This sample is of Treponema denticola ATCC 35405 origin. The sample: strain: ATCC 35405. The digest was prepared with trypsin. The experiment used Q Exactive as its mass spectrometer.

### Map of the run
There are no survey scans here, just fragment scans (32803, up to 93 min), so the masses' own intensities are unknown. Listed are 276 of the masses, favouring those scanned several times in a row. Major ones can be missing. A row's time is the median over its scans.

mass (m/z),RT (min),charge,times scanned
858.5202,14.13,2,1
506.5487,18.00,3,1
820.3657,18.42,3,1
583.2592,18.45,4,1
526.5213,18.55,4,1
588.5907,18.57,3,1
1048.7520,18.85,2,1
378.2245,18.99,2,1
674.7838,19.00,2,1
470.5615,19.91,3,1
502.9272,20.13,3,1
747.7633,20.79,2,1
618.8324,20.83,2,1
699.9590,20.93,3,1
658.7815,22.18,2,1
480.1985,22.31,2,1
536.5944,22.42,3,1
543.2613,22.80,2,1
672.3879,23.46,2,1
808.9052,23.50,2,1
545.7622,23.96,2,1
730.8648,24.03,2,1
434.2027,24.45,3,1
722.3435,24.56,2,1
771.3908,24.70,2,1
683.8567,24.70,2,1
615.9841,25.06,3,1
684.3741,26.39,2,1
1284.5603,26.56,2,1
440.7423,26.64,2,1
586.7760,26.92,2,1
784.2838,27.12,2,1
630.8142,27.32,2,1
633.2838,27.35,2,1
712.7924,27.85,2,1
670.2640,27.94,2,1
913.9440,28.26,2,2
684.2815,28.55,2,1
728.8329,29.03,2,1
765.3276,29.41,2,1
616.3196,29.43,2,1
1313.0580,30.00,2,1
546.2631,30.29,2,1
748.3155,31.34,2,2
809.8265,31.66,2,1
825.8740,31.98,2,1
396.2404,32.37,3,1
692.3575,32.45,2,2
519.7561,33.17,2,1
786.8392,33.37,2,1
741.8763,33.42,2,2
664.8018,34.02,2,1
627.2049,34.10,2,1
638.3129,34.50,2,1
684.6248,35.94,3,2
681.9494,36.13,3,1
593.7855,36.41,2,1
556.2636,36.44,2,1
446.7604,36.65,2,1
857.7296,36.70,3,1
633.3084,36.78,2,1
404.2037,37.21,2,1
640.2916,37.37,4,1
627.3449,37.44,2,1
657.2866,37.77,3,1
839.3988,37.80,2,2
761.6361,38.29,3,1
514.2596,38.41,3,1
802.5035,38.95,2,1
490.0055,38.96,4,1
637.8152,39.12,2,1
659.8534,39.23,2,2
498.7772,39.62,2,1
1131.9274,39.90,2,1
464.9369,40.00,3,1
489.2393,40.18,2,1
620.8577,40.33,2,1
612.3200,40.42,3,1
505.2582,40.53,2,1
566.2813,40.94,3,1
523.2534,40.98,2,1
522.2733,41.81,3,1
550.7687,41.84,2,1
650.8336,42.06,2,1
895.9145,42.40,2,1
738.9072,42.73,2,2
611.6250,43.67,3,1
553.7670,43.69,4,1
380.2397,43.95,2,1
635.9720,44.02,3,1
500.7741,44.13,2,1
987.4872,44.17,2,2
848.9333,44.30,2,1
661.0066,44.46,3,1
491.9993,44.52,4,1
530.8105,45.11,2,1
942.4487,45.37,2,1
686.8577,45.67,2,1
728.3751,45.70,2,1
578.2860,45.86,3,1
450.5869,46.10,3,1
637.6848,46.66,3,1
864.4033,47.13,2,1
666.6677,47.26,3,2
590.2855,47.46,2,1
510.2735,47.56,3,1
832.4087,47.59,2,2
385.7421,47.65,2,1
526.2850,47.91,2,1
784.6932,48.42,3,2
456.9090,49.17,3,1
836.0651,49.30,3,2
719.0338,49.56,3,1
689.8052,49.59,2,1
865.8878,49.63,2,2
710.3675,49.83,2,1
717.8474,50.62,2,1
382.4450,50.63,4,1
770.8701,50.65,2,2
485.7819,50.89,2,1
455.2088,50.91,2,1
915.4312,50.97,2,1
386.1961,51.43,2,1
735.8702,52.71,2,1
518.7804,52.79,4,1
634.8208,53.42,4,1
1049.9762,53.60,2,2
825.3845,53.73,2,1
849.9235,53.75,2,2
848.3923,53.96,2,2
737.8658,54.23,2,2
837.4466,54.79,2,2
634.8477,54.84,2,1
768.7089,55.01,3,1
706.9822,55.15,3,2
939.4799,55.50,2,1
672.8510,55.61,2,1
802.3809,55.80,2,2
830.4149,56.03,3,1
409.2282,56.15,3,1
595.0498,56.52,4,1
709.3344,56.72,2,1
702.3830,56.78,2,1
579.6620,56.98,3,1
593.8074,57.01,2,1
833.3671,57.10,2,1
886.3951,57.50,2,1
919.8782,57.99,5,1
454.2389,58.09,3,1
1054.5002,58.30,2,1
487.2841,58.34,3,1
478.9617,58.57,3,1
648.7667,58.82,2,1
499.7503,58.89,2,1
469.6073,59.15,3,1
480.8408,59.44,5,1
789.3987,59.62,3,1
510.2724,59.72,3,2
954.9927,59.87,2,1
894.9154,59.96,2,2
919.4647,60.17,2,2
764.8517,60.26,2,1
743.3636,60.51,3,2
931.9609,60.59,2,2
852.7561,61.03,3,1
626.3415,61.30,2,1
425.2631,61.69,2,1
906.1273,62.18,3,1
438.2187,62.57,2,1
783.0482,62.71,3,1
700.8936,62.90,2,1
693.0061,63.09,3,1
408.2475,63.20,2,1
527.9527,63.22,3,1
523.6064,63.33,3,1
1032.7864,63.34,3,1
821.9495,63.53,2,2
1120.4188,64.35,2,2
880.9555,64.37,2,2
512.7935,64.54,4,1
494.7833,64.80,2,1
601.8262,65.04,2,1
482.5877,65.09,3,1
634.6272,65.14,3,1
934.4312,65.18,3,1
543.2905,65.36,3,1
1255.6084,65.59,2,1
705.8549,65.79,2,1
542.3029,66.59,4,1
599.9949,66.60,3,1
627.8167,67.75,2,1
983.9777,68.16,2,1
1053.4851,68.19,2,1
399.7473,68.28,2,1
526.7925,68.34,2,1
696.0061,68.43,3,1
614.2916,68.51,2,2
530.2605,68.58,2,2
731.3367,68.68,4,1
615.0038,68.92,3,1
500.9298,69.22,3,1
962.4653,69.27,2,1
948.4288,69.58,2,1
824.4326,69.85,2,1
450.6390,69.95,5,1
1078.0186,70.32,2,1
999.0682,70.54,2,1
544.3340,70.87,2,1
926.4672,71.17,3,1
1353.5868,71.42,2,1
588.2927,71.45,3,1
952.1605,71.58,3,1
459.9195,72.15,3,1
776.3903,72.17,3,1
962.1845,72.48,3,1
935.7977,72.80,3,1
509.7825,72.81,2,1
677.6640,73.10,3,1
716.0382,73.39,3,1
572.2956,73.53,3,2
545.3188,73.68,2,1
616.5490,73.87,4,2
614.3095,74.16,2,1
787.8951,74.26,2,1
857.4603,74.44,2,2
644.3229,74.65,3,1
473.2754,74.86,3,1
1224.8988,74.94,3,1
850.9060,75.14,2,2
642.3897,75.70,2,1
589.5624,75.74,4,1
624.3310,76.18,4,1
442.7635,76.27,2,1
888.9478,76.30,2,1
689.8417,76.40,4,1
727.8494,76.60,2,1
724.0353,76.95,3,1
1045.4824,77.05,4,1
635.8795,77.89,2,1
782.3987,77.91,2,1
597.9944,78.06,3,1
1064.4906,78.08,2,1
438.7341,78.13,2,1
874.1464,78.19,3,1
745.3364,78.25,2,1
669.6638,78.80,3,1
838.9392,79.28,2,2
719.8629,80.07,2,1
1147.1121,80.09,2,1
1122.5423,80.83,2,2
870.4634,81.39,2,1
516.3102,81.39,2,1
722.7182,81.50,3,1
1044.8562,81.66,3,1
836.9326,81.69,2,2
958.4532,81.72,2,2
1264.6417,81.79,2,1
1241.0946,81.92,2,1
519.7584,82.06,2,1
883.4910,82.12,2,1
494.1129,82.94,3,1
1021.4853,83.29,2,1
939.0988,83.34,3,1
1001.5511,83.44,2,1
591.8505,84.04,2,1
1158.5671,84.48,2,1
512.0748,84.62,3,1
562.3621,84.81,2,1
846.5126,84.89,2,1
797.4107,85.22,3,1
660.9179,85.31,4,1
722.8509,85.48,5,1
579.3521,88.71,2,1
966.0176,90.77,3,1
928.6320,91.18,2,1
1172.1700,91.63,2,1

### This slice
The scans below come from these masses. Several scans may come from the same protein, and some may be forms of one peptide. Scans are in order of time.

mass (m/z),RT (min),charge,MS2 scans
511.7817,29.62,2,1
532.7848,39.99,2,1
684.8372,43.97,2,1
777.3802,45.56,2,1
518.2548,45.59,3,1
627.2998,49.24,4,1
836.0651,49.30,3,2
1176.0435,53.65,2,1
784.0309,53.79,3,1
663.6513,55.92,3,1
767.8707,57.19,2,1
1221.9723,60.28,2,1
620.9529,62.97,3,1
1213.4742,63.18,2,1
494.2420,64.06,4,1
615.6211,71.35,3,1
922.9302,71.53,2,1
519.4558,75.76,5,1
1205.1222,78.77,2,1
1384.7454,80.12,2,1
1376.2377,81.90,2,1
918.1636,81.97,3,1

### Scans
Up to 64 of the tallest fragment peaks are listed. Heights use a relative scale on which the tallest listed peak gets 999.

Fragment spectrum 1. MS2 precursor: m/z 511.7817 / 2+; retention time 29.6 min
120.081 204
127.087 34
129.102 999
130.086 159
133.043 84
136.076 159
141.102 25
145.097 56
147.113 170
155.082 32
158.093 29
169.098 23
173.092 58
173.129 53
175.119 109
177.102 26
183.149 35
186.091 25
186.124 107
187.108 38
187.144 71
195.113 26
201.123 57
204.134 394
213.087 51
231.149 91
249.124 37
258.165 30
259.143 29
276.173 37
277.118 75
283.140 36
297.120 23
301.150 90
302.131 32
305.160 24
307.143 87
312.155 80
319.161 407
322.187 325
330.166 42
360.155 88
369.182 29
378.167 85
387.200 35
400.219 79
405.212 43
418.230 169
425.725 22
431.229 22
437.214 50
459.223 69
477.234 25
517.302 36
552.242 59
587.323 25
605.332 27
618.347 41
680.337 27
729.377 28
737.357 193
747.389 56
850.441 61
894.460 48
First choice: KFETVVDGK
Confidence: near certain
Peak assignments: immonium F = 120.081 | y1-H2O = 129.102 | y1-NH3 = 130.086 | y1 = 147.113 | y2-H2O = 186.124 | y2-NH3 = 187.108 | y2 = 204.134 | b2-H2O = 258.165 | b2-NH3 = 259.143 | b2 = 276.173 | y3-H2O = 301.150 | y3-NH3 = 302.131 | internal ETV-H2O = 312.155 | y3 = 319.161 | internal ETV = 330.166 | internal FET-H2O = 360.155 | internal FET = 378.167 | b3-H2O = 387.200 | y4-H2O = 400.219 | b3 = 405.212 | y4 = 418.230 | internal FETV = 477.234 | y5 = 517.302 | b5-H2O = 587.323 | b5 = 605.332 | y6 = 618.347 | y7-H2O = 729.377 | y7 = 747.389 | y8 = 894.460

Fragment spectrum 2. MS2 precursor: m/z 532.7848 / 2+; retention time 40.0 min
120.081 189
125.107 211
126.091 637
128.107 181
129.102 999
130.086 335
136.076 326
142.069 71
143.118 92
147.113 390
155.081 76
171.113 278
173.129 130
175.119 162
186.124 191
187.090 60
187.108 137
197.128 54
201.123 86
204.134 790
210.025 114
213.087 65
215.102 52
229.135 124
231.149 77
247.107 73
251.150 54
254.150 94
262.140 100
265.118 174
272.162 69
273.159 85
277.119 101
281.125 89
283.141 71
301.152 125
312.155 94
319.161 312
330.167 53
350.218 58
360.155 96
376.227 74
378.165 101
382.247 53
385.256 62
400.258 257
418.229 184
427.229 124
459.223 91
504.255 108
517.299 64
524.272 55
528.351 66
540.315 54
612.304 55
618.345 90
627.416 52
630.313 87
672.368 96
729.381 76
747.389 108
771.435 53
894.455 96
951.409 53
Relative to scan 1, the neutral mass is about 42.01 Da heavier. The peaks in common include that scan's y1, y2, y3, y4, y5, y6, y7 and y8.
First choice: [Acetyl]-KFETVVDGK
Confidence: very likely
Peak assignments: immonium F = 120.081 | y1-H2O = 129.102 | y1-NH3 = 130.086 | a1 = 143.118 | y1 = 147.113 | b1 = 171.113 | y2-H2O = 186.124 | y2-NH3 = 187.108 | y2 = 204.134 | b2-NH3 = 301.152 | internal ETV-H2O = 312.155 | y3 = 319.161 | internal ETV = 330.167 | internal FET-H2O = 360.155 | internal FET = 378.165 | y4 = 418.229 | y5 = 517.299 | precursor-NH3²⁺ = 524.272 | y6 = 618.345 | b5-NH3 = 630.313 | b6-NH3 = 729.381 | y7 = 747.389 | y8 = 894.455

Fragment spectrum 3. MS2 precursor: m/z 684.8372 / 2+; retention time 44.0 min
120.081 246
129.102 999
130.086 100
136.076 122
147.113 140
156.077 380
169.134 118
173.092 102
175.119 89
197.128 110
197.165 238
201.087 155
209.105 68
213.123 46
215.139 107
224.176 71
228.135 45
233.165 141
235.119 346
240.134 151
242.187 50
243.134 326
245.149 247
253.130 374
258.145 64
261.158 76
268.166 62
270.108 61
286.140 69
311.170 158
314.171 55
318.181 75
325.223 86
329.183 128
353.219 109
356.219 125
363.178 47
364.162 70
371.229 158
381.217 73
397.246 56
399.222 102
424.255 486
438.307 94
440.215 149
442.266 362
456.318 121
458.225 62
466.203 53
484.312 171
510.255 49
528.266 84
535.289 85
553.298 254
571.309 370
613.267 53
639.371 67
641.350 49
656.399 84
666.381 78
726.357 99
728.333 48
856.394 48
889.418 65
First choice: IFGAEHAYVQPH
Confidence: near certain
Peak assignments: immonium F = 120.081 | immonium Y = 136.076 | y1 = 156.077 | a2 = 233.165 | y2-H2O = 235.119 | y2 = 253.130 | b2 = 261.158 | b3 = 318.181 | y3-H2O = 363.178 | y3-NH3 = 364.162 | b7 = 726.357 | b8 = 889.418

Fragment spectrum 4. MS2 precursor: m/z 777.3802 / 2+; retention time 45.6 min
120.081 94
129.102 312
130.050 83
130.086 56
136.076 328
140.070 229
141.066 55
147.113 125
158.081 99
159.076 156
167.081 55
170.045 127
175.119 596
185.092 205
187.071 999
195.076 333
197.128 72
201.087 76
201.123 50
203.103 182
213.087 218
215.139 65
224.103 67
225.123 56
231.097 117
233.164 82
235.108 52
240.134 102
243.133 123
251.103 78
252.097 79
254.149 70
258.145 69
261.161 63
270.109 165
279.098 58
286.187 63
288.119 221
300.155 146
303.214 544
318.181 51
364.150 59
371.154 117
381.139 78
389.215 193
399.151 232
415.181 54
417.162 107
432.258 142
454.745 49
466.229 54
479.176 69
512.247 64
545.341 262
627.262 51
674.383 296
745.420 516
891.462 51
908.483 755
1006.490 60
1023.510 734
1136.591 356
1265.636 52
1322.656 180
First choice: ETGELDYAEIEKR isolated at M+1
Confidence: near certain
Peak assignments: immonium Y = 136.076 | internal TG-H2O = 141.066 | internal TG = 159.076 | y1 = 175.119 | internal GE = 187.071 | internal AE = 201.087 | a2 = 203.103 | b2-H2O = 213.087 | internal EL-CO = 215.139 | internal EL-H2O = 225.123 | b2 = 231.097 | internal YA = 235.108 | internal EK-H2O = 240.134 | internal EL = 243.133 | internal DY-CO = 251.103 | internal EK = 258.145 | b3-H2O = 270.109 | internal DY = 279.098 | y2-NH3 = 286.187 | b3 = 288.119 | internal GEL = 300.155 | y2 = 303.214 | internal YAE = 364.150 | b4-H2O = 399.151 | internal GELD = 415.181 | b4 = 417.162 | y3 = 432.258 | y7²⁺ = 454.745 | internal DYAE = 479.176 | y4 = 545.341 | b6-H2O = 627.262 | y5 = 674.383 | y6 = 745.420 | y7-NH3 = 891.462 | y7 = 908.483 | y8-NH3 = 1006.490 | y8 = 1023.510 | y9 = 1136.591 | y10 = 1265.636 | y11 = 1322.656

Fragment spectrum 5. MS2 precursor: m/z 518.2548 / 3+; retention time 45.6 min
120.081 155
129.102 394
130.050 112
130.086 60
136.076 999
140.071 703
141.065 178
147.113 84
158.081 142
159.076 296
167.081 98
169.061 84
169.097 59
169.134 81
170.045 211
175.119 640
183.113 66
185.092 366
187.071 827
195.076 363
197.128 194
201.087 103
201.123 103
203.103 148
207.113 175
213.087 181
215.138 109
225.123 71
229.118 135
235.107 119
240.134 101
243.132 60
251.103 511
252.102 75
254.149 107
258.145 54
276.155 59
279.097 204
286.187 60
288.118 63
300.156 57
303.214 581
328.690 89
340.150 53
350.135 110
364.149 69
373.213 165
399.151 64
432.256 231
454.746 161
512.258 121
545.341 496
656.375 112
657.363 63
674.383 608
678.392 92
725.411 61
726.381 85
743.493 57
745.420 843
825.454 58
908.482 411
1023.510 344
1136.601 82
First choice: ETGELDYAEIEKR
Confidence: near certain
Peak assignments: immonium Y = 136.076 | internal TG-H2O = 141.065 | internal TG = 159.076 | internal GE-H2O = 169.061 | y1 = 175.119 | internal GE = 187.071 | internal AE = 201.087 | internal LD-CO = 201.123 | a2 = 203.103 | internal YA-CO = 207.113 | b2-H2O = 213.087 | internal EL-CO = 215.138 | internal EL-H2O = 225.123 | internal LD = 229.118 | internal YA = 235.107 | internal EK-H2O = 240.134 | internal EL = 243.132 | internal DY-CO = 251.103 | internal EK = 258.145 | internal DY = 279.097 | y2-NH3 = 286.187 | b3 = 288.118 | internal GEL = 300.156 | y2 = 303.214 | y5-H2O²⁺ = 328.690 | internal DYA = 350.135 | internal YAE = 364.149 | y6²⁺ = 373.213 | b4-H2O = 399.151 | y3 = 432.256 | y7²⁺ = 454.746 | y8²⁺ = 512.258 | y4 = 545.341 | y5-H2O = 656.375 | y5 = 674.383 | y6 = 745.420 | y7 = 908.482 | y8 = 1023.510 | y9 = 1136.601

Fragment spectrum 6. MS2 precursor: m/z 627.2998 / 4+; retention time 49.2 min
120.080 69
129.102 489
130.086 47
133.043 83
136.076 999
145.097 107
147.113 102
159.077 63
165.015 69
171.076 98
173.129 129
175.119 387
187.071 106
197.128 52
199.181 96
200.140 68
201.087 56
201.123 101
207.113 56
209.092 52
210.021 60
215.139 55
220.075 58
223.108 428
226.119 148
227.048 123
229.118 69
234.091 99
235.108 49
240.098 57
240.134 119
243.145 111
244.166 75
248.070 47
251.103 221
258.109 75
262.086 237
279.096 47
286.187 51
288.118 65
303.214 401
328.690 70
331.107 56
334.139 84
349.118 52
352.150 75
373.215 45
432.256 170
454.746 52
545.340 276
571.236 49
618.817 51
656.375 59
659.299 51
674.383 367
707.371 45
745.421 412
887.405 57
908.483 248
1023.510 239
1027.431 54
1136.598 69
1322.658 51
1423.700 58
Against scan 5, this peptide measures about 953.43 Da heavier. Shared peaks include scan 5's y4, y5, y6, y6²⁺, y7, y7²⁺, y8 and y9.
First choice: TC[Carbamidomethyl]SYTVNKETGELDYAEIEKR
Confidence: near certain
Peak assignments: immonium C(cam) = 133.043 | immonium Y = 136.076 | internal TG = 159.077 | internal TV-CO = 173.129 | y1 = 175.119 | internal GE = 187.071 | internal AE = 201.087 | internal TV = 201.123 | internal YA-CO = 207.113 | internal C[Carbamidomethyl]S-CO = 220.075 | internal SY-CO = 223.108 | internal LD = 229.118 | a2 = 234.091 | internal YA = 235.108 | internal NK = 243.145 | internal C[Carbamidomethyl]S = 248.070 | internal SY = 251.103 | b2 = 262.086 | internal DY = 279.096 | y2-NH3 = 286.187 | internal ETG = 288.118 | y2 = 303.214 | y5-H2O²⁺ = 328.690 | b3-H2O = 331.107 | internal SYT-H2O = 334.139 | b3 = 349.118 | internal SYT = 352.150 | y6²⁺ = 373.215 | y3 = 432.256 | y7²⁺ = 454.746 | y4 = 545.340 | y5-H2O = 656.375 | y5 = 674.383 | y6 = 745.421 | y7 = 908.483 | y8 = 1023.510 | y9 = 1136.598 | y11 = 1322.658 | y12 = 1423.700

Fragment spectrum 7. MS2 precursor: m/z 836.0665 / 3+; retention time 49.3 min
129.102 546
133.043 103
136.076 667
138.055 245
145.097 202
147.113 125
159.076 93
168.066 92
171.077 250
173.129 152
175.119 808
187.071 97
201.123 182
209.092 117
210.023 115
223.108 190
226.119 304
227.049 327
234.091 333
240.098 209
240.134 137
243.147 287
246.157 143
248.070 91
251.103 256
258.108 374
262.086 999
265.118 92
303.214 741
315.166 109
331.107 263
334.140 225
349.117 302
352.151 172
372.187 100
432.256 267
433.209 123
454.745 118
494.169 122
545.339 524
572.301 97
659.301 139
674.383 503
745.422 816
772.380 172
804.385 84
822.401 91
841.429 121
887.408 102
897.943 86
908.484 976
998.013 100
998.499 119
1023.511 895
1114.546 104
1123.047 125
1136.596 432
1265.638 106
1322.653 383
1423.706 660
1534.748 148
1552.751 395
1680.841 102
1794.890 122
Same neutral mass as scan 6, in a different charge state and at about the same time. Recurring here: scan 6's y5, y6, y7, y7²⁺, y8, y9, y11 and y12.
First choice: TC[Carbamidomethyl]SYTVNKETGELDYAEIEKR
Confidence: near certain
Peak assignments: immonium C(cam) = 133.043 | immonium Y = 136.076 | internal TG = 159.076 | internal TV-CO = 173.129 | y1 = 175.119 | internal GE = 187.071 | internal TV = 201.123 | internal SY-CO = 223.108 | a2 = 234.091 | internal NK = 243.147 | internal C[Carbamidomethyl]S = 248.070 | internal SY = 251.103 | b2 = 262.086 | internal YT = 265.118 | y2 = 303.214 | internal TVN = 315.166 | b3-H2O = 331.107 | internal SYT-H2O = 334.140 | b3 = 349.117 | internal SYT = 352.151 | internal NKE = 372.187 | y3 = 432.256 | y7²⁺ = 454.745 | b4-H2O = 494.169 | y4 = 545.339 | y5 = 674.383 | y6 = 745.422 | y15²⁺ = 897.943 | y7 = 908.484 | y17²⁺ = 998.013 | y8 = 1023.511 | y19-NH3²⁺ = 1114.546 | y19²⁺ = 1123.047 | y9 = 1136.596 | y10 = 1265.638 | y11 = 1322.653 | y12 = 1423.706 | y13-H2O = 1534.748 | y13 = 1552.751 | y14 = 1680.841 | y15 = 1794.890

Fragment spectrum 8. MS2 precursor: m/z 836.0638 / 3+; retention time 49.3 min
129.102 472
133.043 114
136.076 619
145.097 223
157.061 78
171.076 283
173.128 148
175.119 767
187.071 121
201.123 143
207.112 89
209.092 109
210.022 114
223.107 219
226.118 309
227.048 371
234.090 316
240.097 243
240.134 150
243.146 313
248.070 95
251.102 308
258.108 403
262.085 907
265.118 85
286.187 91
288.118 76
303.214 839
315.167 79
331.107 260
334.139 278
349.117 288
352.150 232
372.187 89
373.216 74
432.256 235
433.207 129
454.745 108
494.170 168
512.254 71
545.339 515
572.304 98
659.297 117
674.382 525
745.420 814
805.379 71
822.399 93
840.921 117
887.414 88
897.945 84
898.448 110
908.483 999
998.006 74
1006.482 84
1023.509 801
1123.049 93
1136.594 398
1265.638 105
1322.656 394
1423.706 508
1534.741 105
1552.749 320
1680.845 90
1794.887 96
The same neutral mass as scan 6, in a different charge state and at about the same time. Recurring here: that scan's y6, y6²⁺, y7, y7²⁺, y8, y9, y11 and y12.
First choice: TC[Carbamidomethyl]SYTVNKETGELDYAEIEKR
Confidence: near certain
Peak assignments: immonium C(cam) = 133.043 | immonium Y = 136.076 | internal TV-CO = 173.128 | y1 = 175.119 | internal GE = 187.071 | internal TV = 201.123 | internal SY-CO = 223.107 | a2 = 234.090 | internal NK = 243.146 | internal C[Carbamidomethyl]S = 248.070 | internal SY = 251.102 | b2 = 262.085 | internal YT = 265.118 | y2-NH3 = 286.187 | internal ETG = 288.118 | y2 = 303.214 | internal TVN = 315.167 | b3-H2O = 331.107 | internal SYT-H2O = 334.139 | b3 = 349.117 | internal SYT = 352.150 | internal NKE = 372.187 | y6²⁺ = 373.216 | y3 = 432.256 | y7²⁺ = 454.745 | b4-H2O = 494.170 | y8²⁺ = 512.254 | y4 = 545.339 | y5 = 674.382 | y6 = 745.420 | y14²⁺ = 840.921 | y15²⁺ = 897.945 | y15²⁺+i = 898.448 | y7 = 908.483 | y17²⁺ = 998.006 | y8-NH3 = 1006.482 | y8 = 1023.509 | y19²⁺ = 1123.049 | y9 = 1136.594 | y10 = 1265.638 | y11 = 1322.656 | y12 = 1423.706 | y13-H2O = 1534.741 | y13 = 1552.749 | y14 = 1680.845 | y15 = 1794.887

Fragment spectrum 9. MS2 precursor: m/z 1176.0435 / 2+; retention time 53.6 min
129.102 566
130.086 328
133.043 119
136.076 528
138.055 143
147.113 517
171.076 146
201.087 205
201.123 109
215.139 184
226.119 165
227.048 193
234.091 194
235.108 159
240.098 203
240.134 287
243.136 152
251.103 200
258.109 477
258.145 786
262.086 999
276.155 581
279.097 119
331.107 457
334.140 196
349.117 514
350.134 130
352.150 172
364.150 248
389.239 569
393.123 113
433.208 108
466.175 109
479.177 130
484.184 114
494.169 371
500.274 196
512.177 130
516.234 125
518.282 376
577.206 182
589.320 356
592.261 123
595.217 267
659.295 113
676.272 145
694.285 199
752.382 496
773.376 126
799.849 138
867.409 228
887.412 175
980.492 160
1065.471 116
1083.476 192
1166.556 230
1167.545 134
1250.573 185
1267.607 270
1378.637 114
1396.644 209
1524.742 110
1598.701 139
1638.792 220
First choice: TC[Carbamidomethyl]SYTVNKETGELDYAEIEK isolated at M+1
Confidence: near certain
Peak assignments: y1-H2O = 129.102 | y1-NH3 = 130.086 | immonium C(cam) = 133.043 | immonium Y = 136.076 | y1 = 147.113 | internal AE = 201.087 | internal TV = 201.123 | internal EL-CO = 215.139 | a2 = 234.091 | internal YA = 235.108 | internal EL = 243.136 | internal SY = 251.103 | y2-H2O = 258.145 | b2 = 262.086 | y2 = 276.155 | internal DY = 279.097 | b3-H2O = 331.107 | internal SYT-H2O = 334.140 | b3 = 349.117 | internal DYA = 350.134 | internal SYT = 352.150 | internal YAE = 364.150 | y3 = 389.239 | internal DYAE = 479.177 | a4 = 484.184 | b4-H2O = 494.169 | y4-H2O = 500.274 | b4 = 512.177 | y4 = 518.282 | y5 = 589.320 | b5-H2O = 595.217 | b6-H2O = 694.285 | y6 = 752.382 | b14²⁺ = 799.849 | y7 = 867.409 | y8 = 980.492 | b9-H2O = 1065.471 | b9 = 1083.476 | y10 = 1166.556 | y11-NH3 = 1250.573 | y11 = 1267.607 | y12-H2O = 1378.637 | y12 = 1396.644 | y13 = 1524.742 | b14 = 1598.701 | y14 = 1638.792

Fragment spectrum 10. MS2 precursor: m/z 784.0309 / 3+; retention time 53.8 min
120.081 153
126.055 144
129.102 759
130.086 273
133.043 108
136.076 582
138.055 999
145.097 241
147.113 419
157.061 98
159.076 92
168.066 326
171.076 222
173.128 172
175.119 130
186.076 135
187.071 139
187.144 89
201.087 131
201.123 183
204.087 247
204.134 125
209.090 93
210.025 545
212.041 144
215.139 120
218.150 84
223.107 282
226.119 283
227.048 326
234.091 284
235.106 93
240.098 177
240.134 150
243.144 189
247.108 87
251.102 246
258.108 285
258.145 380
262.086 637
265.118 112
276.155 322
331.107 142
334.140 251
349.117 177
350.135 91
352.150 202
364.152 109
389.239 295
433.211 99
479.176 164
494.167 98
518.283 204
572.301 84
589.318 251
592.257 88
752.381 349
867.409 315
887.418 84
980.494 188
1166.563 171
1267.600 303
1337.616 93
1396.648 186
Relative to scan 8, the neutral mass is about 156.10 Da lighter. The peaks in common include scan 8's b2 and b3. Shifted by that mass: scan 8's y2 to 147.113 (y1 here), y3 to 276.155 (y2 here), y4 to 389.239 (y3 here), y5 to 518.283 (y4 here), y6 to 589.318 (y5 here).
First choice: TC[Carbamidomethyl]SYTVNKETGELDYAEIEK
Confidence: near certain
Peak assignments: y1-H2O = 129.102 | y1-NH3 = 130.086 | immonium C(cam) = 133.043 | immonium Y = 136.076 | y1 = 147.113 | a2 = 234.091 | y2-H2O = 258.145 | b2 = 262.086 | y2 = 276.155 | b3-H2O = 331.107 | internal SYT-H2O = 334.140 | b3 = 349.117 | internal DYA = 350.135 | internal SYT = 352.150 | internal YAE = 364.152 | y3 = 389.239 | internal DYAE = 479.176 | b4-H2O = 494.167 | y4 = 518.283 | y5 = 589.318 | y6 = 752.381 | y7 = 867.409 | y8 = 980.494 | y10 = 1166.563 | y11 = 1267.600 | y12 = 1396.648

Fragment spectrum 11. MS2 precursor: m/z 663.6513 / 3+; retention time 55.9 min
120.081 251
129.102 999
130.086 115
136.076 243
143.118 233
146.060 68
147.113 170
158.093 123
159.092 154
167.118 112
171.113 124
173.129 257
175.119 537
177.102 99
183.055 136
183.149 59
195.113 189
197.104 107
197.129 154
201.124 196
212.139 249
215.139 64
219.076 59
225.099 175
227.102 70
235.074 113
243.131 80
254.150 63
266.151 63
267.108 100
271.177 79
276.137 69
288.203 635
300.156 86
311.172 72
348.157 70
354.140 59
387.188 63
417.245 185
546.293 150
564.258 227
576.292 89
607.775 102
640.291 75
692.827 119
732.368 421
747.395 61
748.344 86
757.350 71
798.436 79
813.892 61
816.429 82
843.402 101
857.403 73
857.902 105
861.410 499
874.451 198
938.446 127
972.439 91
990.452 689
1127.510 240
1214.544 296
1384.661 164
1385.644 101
First choice: KM[Oxidation]SLEGLSHEEWEELR
Confidence: near certain
Peak assignments: internal GL-CO = 143.118 | y1-NH3 = 158.093 | immonium W = 159.092 | internal GL = 171.113 | internal SL-CO = 173.129 | y1 = 175.119 | internal SH-CO = 197.104 | internal SL = 201.124 | b2-CH4SO = 212.139 | internal LE-CO = 215.139 | internal SH = 225.099 | internal M[Oxidation]S = 235.074 | internal LE = 243.131 | internal HE = 267.108 | y2-NH3 = 271.177 | b2 = 276.137 | y2 = 288.203 | internal LEG = 300.156 | internal M[Oxidation]SL = 348.157 | internal SHE = 354.140 | internal SLEG = 387.188 | y3 = 417.245 | y4 = 546.293 | y8²⁺ = 564.258 | y9²⁺ = 607.775 | y11²⁺ = 692.827 | y5 = 732.368 | y12-H2O²⁺ = 748.344 | y12²⁺ = 757.350 | b8-CH4SO = 798.436 | y13²⁺ = 813.892 | y6-H2O = 843.402 | y14²⁺ = 857.403 | y14²⁺+i = 857.902 | y6 = 861.410 | y7-H2O = 972.439 | y7 = 990.452 | y8 = 1127.510 | y9 = 1214.544 | y11 = 1384.661

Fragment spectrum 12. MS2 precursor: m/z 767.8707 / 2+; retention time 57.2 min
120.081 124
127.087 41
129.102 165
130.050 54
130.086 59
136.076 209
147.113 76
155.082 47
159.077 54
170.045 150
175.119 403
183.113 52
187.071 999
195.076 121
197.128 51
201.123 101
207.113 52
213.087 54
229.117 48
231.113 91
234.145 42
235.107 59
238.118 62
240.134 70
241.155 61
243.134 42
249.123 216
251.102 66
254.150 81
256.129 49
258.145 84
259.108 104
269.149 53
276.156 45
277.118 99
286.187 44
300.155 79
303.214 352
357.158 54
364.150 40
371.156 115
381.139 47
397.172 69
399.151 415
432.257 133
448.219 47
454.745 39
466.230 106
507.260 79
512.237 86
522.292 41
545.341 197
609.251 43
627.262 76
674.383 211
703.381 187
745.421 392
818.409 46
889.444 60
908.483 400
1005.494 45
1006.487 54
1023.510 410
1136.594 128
Against scan 5, this peptide measures about 18.02 Da lighter. Shared peaks include scan 5's y3, y4, y5, y6, y7, y7²⁺, y8 and y9.
First choice: ET[Dehydrated]GELDYAEIEKR
Confidence: likely
Other contenders: E[Dehydrated]TGELDYAEIEKR (long shot)
Peak assignments (first sequence): immonium Y = 136.076 | internal GE-CO = 159.077 | y1 = 175.119 | internal GE = 187.071 | b2-H2O = 195.076 | internal LD-CO = 201.123 | internal YA-CO = 207.113 | b2 = 213.087 | internal LD = 229.117 | internal YA = 235.107 | internal EK-H2O = 240.134 | internal EL = 243.134 | internal EK = 258.145 | y2-NH3 = 286.187 | internal GEL = 300.155 | y2 = 303.214 | internal YAE = 364.150 | a4 = 371.156 | b4-H2O = 381.139 | b4 = 399.151 | y3 = 432.257 | y7²⁺ = 454.745 | b5 = 512.237 | y4 = 545.341 | b6-H2O = 609.251 | b6 = 627.262 | y5 = 674.383 | y6 = 745.421 | y7 = 908.483 | y8-H2O = 1005.494 | y8-NH3 = 1006.487 | y8 = 1023.510 | y9 = 1136.594

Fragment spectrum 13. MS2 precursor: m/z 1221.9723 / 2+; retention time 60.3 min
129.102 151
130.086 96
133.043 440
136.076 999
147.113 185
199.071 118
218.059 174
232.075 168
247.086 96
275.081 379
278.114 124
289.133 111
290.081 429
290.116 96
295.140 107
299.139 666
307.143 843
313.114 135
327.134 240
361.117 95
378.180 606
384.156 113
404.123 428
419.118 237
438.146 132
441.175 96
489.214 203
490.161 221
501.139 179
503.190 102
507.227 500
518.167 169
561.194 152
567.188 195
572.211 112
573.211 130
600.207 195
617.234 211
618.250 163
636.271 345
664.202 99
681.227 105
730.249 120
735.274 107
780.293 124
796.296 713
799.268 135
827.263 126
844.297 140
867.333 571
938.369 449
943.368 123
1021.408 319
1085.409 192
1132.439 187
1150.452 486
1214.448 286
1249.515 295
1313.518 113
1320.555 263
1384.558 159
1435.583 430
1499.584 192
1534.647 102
First choice: YYGGC[Carbamidomethyl]ENVDAVEM[Oxidation]AAC[Carbamidomethyl]EEAC[Carbamidomethyl]K isolated at M+1
Confidence: near certain
Peak assignments: y1-H2O = 129.102 | y1-NH3 = 130.086 | immonium C(cam) = 133.043 | immonium Y = 136.076 | y1 = 147.113 | internal GC[Carbamidomethyl] = 218.059 | internal AC[Carbamidomethyl] = 232.075 | internal GGC[Carbamidomethyl] = 275.081 | internal YGG = 278.114 | y2-H2O = 289.133 | internal C[Carbamidomethyl]E = 290.081 | y2-NH3 = 290.116 | a2 = 299.139 | y2 = 307.143 | b2 = 327.134 | internal AC[Carbamidomethyl]E = 361.117 | y3 = 378.180 | b3 = 384.156 | internal C[Carbamidomethyl]EN = 404.123 | internal YGGC[Carbamidomethyl] = 438.146 | b4 = 441.175 | y4-H2O = 489.214 | internal AC[Carbamidomethyl]EE = 490.161 | internal C[Carbamidomethyl]ENV = 503.190 | y4 = 507.227 | y5-H2O = 618.250 | y5 = 636.271 | b6 = 730.249 | y6 = 796.296 | b7-NH3 = 827.263 | b7 = 844.297 | y7 = 867.333 | y8 = 938.369 | b8 = 943.368 | y9-CH4SO = 1021.408 | y9 = 1085.409 | y10-CH4SO = 1150.452 | y10 = 1214.448 | y11-CH4SO = 1249.515 | y11 = 1313.518 | y12-CH4SO = 1320.555 | y12 = 1384.558 | y13-CH4SO = 1435.583 | y13 = 1499.584 | y14-CH4SO = 1534.647

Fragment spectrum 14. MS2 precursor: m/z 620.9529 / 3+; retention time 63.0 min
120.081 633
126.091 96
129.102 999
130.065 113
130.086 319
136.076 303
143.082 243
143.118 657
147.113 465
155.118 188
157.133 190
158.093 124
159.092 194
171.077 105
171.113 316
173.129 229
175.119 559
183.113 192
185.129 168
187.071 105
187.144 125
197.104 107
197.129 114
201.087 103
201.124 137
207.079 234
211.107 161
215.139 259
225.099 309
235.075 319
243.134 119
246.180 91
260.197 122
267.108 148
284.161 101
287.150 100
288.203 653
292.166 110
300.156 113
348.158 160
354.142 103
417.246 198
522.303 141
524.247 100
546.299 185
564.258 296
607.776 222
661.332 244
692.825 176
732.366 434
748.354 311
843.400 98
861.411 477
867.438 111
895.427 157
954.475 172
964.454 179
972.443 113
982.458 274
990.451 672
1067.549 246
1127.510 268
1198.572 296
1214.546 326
Against scan 11, the neutral mass is about 128.10 Da lighter. Recurring here: scan 11's y5, y6, y7, y8, y8²⁺, y9, y9²⁺ and y11²⁺.
First choice: M[Oxidation]SLEGLSHEEWEELR
Confidence: near certain
Peak assignments: y1-NH3 = 158.093 | immonium W = 159.092 | b2-CH4SO = 171.077 | y1 = 175.119 | a2 = 207.079 | b2 = 235.075 | b3-CH4SO = 284.161 | y2 = 288.203 | internal LEG = 300.156 | b3 = 348.158 | internal SHE = 354.142 | y3 = 417.246 | y8²⁺ = 564.258 | y9²⁺ = 607.776 | y11²⁺ = 692.825 | y5 = 732.366 | y12-H2O²⁺ = 748.354 | y6-H2O = 843.400 | y6 = 861.411 | y7-H2O = 972.443 | y7 = 990.451 | y8 = 1127.510 | y9 = 1214.546

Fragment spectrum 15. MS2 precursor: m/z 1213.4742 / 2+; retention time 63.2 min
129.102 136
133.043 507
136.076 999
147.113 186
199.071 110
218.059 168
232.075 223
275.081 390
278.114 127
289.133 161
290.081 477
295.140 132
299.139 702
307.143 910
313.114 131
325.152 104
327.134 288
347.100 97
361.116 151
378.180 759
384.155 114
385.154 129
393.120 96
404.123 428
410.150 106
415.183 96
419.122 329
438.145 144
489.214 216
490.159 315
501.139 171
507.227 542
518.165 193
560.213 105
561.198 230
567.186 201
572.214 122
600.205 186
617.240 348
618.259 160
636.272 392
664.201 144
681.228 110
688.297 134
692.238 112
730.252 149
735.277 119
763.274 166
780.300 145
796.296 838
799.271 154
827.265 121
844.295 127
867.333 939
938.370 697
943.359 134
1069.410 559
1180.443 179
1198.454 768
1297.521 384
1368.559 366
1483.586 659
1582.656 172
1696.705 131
First choice: YYGGC[Carbamidomethyl]ENVDAVEMAAC[Carbamidomethyl]EEAC[Carbamidomethyl]K
Confidence: near certain
Peak assignments: y1-H2O = 129.102 | immonium C(cam) = 133.043 | immonium Y = 136.076 | y1 = 147.113 | internal GC[Carbamidomethyl] = 218.059 | internal AC[Carbamidomethyl] = 232.075 | internal GGC[Carbamidomethyl] = 275.081 | internal YGG = 278.114 | y2-H2O = 289.133 | internal C[Carbamidomethyl]E = 290.081 | a2 = 299.139 | y2 = 307.143 | b2 = 327.134 | internal GC[Carbamidomethyl]E = 347.100 | internal AC[Carbamidomethyl]E = 361.116 | y3 = 378.180 | b3 = 384.155 | internal C[Carbamidomethyl]EN = 404.123 | internal DAVE = 415.183 | internal C[Carbamidomethyl]EE = 419.122 | internal YGGC[Carbamidomethyl] = 438.145 | y4-H2O = 489.214 | internal AC[Carbamidomethyl]EE = 490.159 | y4 = 507.227 | y5-H2O = 618.259 | y5 = 636.272 | b6 = 730.252 | y6 = 796.296 | b7-NH3 = 827.265 | b7 = 844.295 | y7 = 867.333 | y8 = 938.370 | b8 = 943.359 | y9 = 1069.410 | y10-H2O = 1180.443 | y10 = 1198.454 | y11 = 1297.521 | y12 = 1368.559 | y13 = 1483.586 | y14 = 1582.656 | y15 = 1696.705

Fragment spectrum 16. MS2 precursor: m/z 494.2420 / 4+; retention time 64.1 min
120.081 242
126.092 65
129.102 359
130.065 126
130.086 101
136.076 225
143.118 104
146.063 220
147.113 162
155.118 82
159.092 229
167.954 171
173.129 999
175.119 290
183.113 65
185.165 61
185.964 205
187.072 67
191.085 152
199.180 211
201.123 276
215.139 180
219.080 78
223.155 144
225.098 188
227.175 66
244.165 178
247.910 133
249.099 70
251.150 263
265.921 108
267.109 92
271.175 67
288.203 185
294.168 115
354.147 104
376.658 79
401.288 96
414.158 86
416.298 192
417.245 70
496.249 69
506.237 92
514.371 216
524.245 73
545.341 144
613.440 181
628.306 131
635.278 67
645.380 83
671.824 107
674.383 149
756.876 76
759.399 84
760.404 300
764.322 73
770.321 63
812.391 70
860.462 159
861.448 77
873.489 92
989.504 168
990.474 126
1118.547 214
First choice: unknown

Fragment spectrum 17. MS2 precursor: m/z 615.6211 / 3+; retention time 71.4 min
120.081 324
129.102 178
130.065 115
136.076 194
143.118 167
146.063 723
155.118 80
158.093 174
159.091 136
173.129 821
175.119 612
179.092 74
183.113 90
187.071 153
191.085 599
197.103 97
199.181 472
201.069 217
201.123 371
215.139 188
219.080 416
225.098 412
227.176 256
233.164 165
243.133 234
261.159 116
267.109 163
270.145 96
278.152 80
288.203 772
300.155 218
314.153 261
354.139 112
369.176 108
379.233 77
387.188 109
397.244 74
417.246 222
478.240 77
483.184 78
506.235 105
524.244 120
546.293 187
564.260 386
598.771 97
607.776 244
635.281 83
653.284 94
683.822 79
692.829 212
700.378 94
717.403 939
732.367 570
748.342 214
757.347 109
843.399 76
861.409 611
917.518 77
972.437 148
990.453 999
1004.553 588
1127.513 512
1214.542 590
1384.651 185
Relative to scan 14, the neutral mass is about 16.00 Da lighter. The peaks in common include that scan's y5, y6, y7, y8, y8²⁺, y9, y9²⁺ and y11²⁺. Moved by the same mass: scan 14's b2 to 219.080.
First choice: MSLEGLSHEEWEELR
Confidence: near certain
Peak assignments: y1-NH3 = 158.093 | immonium W = 159.091 | internal SL-CO = 173.129 | y1 = 175.119 | internal SL-H2O = 183.113 | internal EG = 187.071 | a2 = 191.085 | internal SH-CO = 197.103 | b2-H2O = 201.069 | internal SL = 201.123 | internal LE-CO = 215.139 | b2 = 219.080 | internal SH = 225.098 | internal LE = 243.133 | internal HE = 267.109 | y2 = 288.203 | internal LEG = 300.155 | b3-H2O = 314.153 | internal SHE = 354.139 | internal SLEG = 387.188 | y3 = 417.246 | internal SHEE = 483.184 | y4 = 546.293 | y8²⁺ = 564.260 | y9-H2O²⁺ = 598.771 | y9²⁺ = 607.776 | y11-H2O²⁺ = 683.822 | y11²⁺ = 692.829 | y5 = 732.367 | y12-H2O²⁺ = 748.342 | y12²⁺ = 757.347 | y6-H2O = 843.399 | y6 = 861.409 | y7-H2O = 972.437 | y7 = 990.453 | y8 = 1127.513 | y9 = 1214.542 | y11 = 1384.651

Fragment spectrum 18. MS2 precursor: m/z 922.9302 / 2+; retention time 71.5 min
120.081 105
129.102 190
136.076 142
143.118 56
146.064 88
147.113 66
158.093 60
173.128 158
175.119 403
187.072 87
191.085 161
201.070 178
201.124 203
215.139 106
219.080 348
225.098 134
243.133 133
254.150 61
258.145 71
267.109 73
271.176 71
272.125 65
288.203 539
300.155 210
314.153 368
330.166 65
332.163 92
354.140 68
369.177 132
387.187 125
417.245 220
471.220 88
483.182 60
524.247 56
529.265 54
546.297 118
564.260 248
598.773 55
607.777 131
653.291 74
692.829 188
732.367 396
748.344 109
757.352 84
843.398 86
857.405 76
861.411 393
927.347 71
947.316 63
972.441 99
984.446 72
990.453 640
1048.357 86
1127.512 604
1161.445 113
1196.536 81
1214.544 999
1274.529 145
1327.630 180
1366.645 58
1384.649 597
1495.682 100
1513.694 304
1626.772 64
Same neutral mass as scan 17, at another charge and at about the same time. The peaks in common include scan 17's y7, y8, y8²⁺, y9, y9²⁺, y11, y11²⁺ and y12²⁺.
First choice: MSLEGLSHEEWEELR
Confidence: near certain
Peak assignments: y1-NH3 = 158.093 | internal SL-CO = 173.128 | y1 = 175.119 | internal EG = 187.072 | a2 = 191.085 | b2-H2O = 201.070 | internal SL = 201.124 | internal LE-CO = 215.139 | b2 = 219.080 | internal SH = 225.098 | internal LE = 243.133 | internal GLS = 258.145 | internal HE = 267.109 | y2-NH3 = 271.176 | y2 = 288.203 | internal LEG = 300.155 | b3-H2O = 314.153 | internal SLE = 330.166 | b3 = 332.163 | internal SHE = 354.140 | internal SLEG = 387.187 | y3 = 417.245 | internal SHEE = 483.182 | y4-NH3 = 529.265 | y8²⁺ = 564.260 | y9-H2O²⁺ = 598.773 | y9²⁺ = 607.777 | y11²⁺ = 692.829 | y5 = 732.367 | y12-H2O²⁺ = 748.344 | y12²⁺ = 757.352 | y6-H2O = 843.398 | y14²⁺ = 857.405 | y6 = 861.411 | y7-H2O = 972.441 | b9 = 984.446 | y7 = 990.453 | y8 = 1127.512 | y9-H2O = 1196.536 | y9 = 1214.544 | y10 = 1327.630 | y11-H2O = 1366.645 | y11 = 1384.649 | y12-H2O = 1495.682 | y12 = 1513.694 | y13 = 1626.772

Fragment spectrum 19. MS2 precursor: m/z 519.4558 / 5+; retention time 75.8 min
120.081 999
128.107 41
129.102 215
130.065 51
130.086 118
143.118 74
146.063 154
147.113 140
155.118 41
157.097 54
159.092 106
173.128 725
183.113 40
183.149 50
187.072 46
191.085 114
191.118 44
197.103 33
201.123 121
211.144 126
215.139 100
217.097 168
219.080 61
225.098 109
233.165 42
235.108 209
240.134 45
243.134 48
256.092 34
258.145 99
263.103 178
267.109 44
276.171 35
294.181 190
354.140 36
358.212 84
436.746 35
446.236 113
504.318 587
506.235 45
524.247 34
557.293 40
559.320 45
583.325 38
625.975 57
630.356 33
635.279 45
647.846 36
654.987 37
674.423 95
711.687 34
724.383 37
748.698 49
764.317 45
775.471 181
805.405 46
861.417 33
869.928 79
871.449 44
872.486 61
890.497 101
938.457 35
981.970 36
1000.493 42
Relative to scan 18, this peptide measures about 748.40 Da heavier. The peaks in common include that scan's b2. Shifted by that mass, divided by the ion's charge: that scan's y8²⁺ to 938.457 (y15²⁺ here), y9²⁺ to 981.970 (y16²⁺ here).
First choice: MSLEGLSHEEWEELRHALGNQK
Confidence: near certain
Peak assignments: y1-H2O = 129.102 | y1-NH3 = 130.086 | y1 = 147.113 | immonium W = 159.092 | a2 = 191.085 | b2 = 219.080 | y2-NH3 = 258.145 | y4 = 446.236 | y5 = 559.320 | y10²⁺ = 583.325 | y15³⁺ = 625.975 | y6 = 630.356 | y11²⁺ = 647.846 | y16³⁺ = 654.987 | y18³⁺ = 711.687 | y13²⁺ = 805.405 | y14-NH3²⁺ = 861.417 | y14²⁺ = 869.928 | y15²⁺ = 938.457 | y16²⁺ = 981.970
Probable co-eluting peptide: FDTGIPLFK, 2+, precursor 519.29. Ions: b2 = 263.103 | y2 = 294.181 | y4 = 504.318 | y6 = 674.423 | y7 = 775.471 | y8 = 890.497

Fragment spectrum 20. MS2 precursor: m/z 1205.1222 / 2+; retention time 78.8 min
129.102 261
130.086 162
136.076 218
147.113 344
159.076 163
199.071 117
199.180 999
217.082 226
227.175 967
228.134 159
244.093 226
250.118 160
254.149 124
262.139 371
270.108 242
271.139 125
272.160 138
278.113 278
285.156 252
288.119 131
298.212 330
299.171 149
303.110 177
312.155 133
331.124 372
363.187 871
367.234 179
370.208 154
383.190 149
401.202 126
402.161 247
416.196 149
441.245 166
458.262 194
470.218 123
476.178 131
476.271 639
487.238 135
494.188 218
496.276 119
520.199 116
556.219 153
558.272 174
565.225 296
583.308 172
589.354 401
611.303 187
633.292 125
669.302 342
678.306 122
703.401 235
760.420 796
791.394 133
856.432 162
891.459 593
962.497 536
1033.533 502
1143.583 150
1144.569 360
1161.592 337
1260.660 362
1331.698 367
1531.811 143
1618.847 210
First choice: LIASENYSSLAVQAAMGNLLTDK
Confidence: near certain
Peak assignments: y1-H2O = 129.102 | y1-NH3 = 130.086 | immonium Y = 136.076 | y1 = 147.113 | internal AS = 159.076 | internal SE-H2O = 199.071 | a2 = 199.180 | internal SE = 217.082 | b2 = 227.175 | internal VQ = 228.134 | internal EN = 244.093 | internal NY-CO = 250.118 | internal IAS-H2O = 254.149 | y2 = 262.139 | internal ASE-H2O = 270.108 | internal QAA = 271.139 | internal IAS = 272.160 | internal NY = 278.113 | internal GNL = 285.156 | internal ASE = 288.119 | b3 = 298.212 | internal AVQ = 299.171 | internal MGN = 303.110 | internal SEN = 331.124 | y3 = 363.187 | b4-H2O = 367.234 | internal AVQA = 370.208 | internal IASE = 401.202 | internal ASEN = 402.161 | internal MGNL = 416.196 | y4-H2O = 458.262 | y4 = 476.271 | internal SENY = 494.188 | b5-H2O = 496.276 | y5 = 589.354 | b6-NH3 = 611.303 | y6 = 703.401 | y7 = 760.420 | b7 = 791.394 | y8 = 891.459 | y9 = 962.497 | y10 = 1033.533 | y11-H2O = 1143.583 | y11-NH3 = 1144.569 | y11 = 1161.592 | y12 = 1260.660 | y13 = 1331.698 | y15 = 1531.811 | y16 = 1618.847

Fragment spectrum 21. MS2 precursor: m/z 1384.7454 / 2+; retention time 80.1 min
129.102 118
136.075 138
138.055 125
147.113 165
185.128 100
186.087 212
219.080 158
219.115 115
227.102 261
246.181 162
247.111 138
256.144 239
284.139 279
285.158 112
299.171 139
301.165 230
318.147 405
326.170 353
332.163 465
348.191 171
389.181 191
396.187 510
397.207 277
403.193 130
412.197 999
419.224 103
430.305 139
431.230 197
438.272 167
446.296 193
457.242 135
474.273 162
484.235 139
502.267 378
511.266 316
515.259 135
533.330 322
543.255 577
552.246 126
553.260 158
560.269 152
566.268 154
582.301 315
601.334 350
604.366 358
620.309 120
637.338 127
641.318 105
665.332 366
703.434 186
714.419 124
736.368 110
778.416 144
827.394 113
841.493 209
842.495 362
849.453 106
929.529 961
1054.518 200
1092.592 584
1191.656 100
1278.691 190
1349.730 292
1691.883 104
First choice: LAM[Oxidation]VAYLANLDQVASVYPEVASSIVK isolated at M+1
Confidence: very likely
Peak assignments: y1-H2O = 129.102 | immonium Y = 136.075 | y1 = 147.113 | b2 = 185.128 | y2 = 246.181 | internal LAN = 299.171 | internal AM[Oxidation]V = 318.147 | internal PEV = 326.170 | b3 = 332.163 | internal AYL = 348.191 | internal PEVA = 397.207 | b4 = 431.230 | b5-CH4SO = 438.272 | y4 = 446.296 | a5 = 474.273 | b5 = 502.267 | y5 = 533.330 | b6-CH4SO = 601.334 | y6 = 604.366 | a6 = 637.338 | b6 = 665.332 | y7 = 703.434 | b7-CH4SO = 714.419 | b7 = 778.416 | b8 = 849.453 | y9 = 929.529 | y10 = 1092.592 | y11 = 1191.656 | y12 = 1278.691 | y13 = 1349.730 | y16 = 1691.883

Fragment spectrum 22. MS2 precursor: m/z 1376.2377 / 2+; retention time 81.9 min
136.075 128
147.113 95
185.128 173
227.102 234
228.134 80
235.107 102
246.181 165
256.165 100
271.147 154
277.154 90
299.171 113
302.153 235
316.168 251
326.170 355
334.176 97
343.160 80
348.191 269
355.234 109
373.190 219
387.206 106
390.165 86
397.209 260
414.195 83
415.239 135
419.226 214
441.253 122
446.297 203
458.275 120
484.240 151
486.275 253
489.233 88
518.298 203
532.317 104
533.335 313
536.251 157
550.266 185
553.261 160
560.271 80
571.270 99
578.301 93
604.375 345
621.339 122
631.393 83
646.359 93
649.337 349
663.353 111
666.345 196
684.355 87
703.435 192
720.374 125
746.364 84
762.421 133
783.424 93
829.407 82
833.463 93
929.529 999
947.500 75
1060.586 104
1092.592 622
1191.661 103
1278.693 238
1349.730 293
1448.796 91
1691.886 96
First choice: LAMVAYLANLDQVASVYPEVASSIVK
Confidence: near certain
Peak assignments: immonium Y = 136.075 | y1 = 147.113 | b2 = 185.128 | internal PE = 227.102 | internal NL = 228.134 | internal AY = 235.107 | y2 = 246.181 | internal YL = 277.154 | internal LAN = 299.171 | internal AMV = 302.153 | b3 = 316.168 | internal PEV = 326.170 | internal VAY = 334.176 | internal NLD = 343.160 | internal AYL = 348.191 | internal AMVA = 373.190 | internal YPE = 390.165 | internal PEVA = 397.209 | internal ANLD = 414.195 | b4 = 415.239 | internal AYLA = 419.226 | y4 = 446.297 | internal PEVAS = 484.240 | b5 = 486.275 | internal VYPE = 489.233 | internal PEVASS = 571.270 | a6 = 621.339 | b6 = 649.337 | y7 = 703.435 | b7 = 762.421 | b8 = 833.463 | y9 = 929.529 | b9 = 947.500 | b10 = 1060.586 | y10 = 1092.592 | y11 = 1191.661 | y12 = 1278.693 | y13 = 1349.730 | y14 = 1448.796 | y16 = 1691.886

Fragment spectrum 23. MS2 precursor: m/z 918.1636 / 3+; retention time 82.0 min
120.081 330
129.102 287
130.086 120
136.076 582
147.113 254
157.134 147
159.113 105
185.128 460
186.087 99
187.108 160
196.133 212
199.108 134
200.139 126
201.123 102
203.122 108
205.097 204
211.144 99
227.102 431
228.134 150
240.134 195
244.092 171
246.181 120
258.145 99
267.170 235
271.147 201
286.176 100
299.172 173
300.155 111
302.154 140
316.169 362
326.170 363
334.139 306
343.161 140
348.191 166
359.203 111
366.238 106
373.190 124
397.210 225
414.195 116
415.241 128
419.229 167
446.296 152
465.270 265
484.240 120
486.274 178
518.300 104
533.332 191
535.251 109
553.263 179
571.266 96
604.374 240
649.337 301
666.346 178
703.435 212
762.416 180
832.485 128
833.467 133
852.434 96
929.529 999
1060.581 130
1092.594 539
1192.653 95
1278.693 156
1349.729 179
First choice: LAMVAYLANLDQVASVYPEVASSIVK isolated at M+1
Confidence: near certain
Peak assignments: y1-H2O = 129.102 | y1-NH3 = 130.086 | immonium Y = 136.076 | y1 = 147.113 | a2 = 157.134 | internal SV-CO = 159.113 | b2 = 185.128 | internal AN = 186.087 | internal SV = 187.108 | internal PE-CO = 199.108 | internal NL-CO = 200.139 | internal SI = 201.123 | internal PE = 227.102 | internal NL = 228.134 | internal VAS-H2O = 240.134 | internal DQ = 244.092 | y2 = 246.181 | internal VAS = 258.145 | y5²⁺ = 267.170 | internal LAN = 299.172 | internal EVA = 300.155 | internal AMV = 302.154 | b3 = 316.169 | internal PEV = 326.170 | internal NLD = 343.161 | internal AYL = 348.191 | internal AMVA = 373.190 | internal PEVA = 397.210 | internal ANLD = 414.195 | b4 = 415.241 | internal AYLA = 419.229 | y4 = 446.296 | y9²⁺ = 465.270 | internal PEVAS = 484.240 | b5 = 486.274 | y5 = 533.332 | y6 = 604.374 | b6 = 649.337 | y7 = 703.435 | b7 = 762.416 | y8 = 832.485 | b8 = 833.467 | y9 = 929.529 | b10 = 1060.581 | y10 = 1092.594 | y12 = 1278.693 | y13 = 1349.729

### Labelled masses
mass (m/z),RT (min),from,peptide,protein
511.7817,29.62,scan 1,KFETVVDGK,glyA
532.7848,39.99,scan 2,[Acetyl]-KFETVVDGK,glyA
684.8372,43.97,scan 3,IFGAEHAYVQPH,glyA
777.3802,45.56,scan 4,ETGELDYAEIEKR isolated at M+1,glyA
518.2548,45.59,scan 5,ETGELDYAEIEKR,glyA
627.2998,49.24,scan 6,TC[Carbamidomethyl]SYTVNKETGELDYAEIEKR,glyA
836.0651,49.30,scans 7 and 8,TC[Carbamidomethyl]SYTVNKETGELDYAEIEKR,glyA
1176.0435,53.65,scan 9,TC[Carbamidomethyl]SYTVNKETGELDYAEIEK isolated at M+1,glyA
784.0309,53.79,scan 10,TC[Carbamidomethyl]SYTVNKETGELDYAEIEK,glyA
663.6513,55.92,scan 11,KM[Oxidation]SLEGLSHEEWEELR,glyA
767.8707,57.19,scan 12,ET[Dehydrated]GELDYAEIEKR (site uncertain),glyA
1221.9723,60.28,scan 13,YYGGC[Carbamidomethyl]ENVDAVEM[Oxidation]AAC[Carbamidomethyl]EEAC[Carbamidomethyl]K isolated at M+1,glyA
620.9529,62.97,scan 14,M[Oxidation]SLEGLSHEEWEELR,glyA
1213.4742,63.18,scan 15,YYGGC[Carbamidomethyl]ENVDAVEMAAC[Carbamidomethyl]EEAC[Carbamidomethyl]K,glyA
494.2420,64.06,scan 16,unlabelled,-
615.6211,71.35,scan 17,MSLEGLSHEEWEELR,glyA
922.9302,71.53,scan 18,MSLEGLSHEEWEELR,glyA
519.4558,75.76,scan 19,MSLEGLSHEEWEELRHALGNQK,glyA
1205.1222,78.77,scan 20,LIASENYSSLAVQAAMGNLLTDK,glyA
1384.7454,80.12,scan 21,LAM[Oxidation]VAYLANLDQVASVYPEVASSIVK isolated at M+1,glyA
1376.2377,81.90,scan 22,LAMVAYLANLDQVASVYPEVASSIVK,glyA
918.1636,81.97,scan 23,LAMVAYLANLDQVASVYPEVASSIVK isolated at M+1,glyA

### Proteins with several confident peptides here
- Scans 1, 2, 3, 4, 5, 6, 7, 8, 9, 10, 11, 12, 13, 14, 15, 17, 18, 19, 20, 21, 22 and 23: 11 peptides of Serine hydroxymethyltransferase (glyA, Q73JA7). These scans cover residues 18-43, 54-76, 86-118, 143-151, 154-176 and 203-223 of its 506 residues.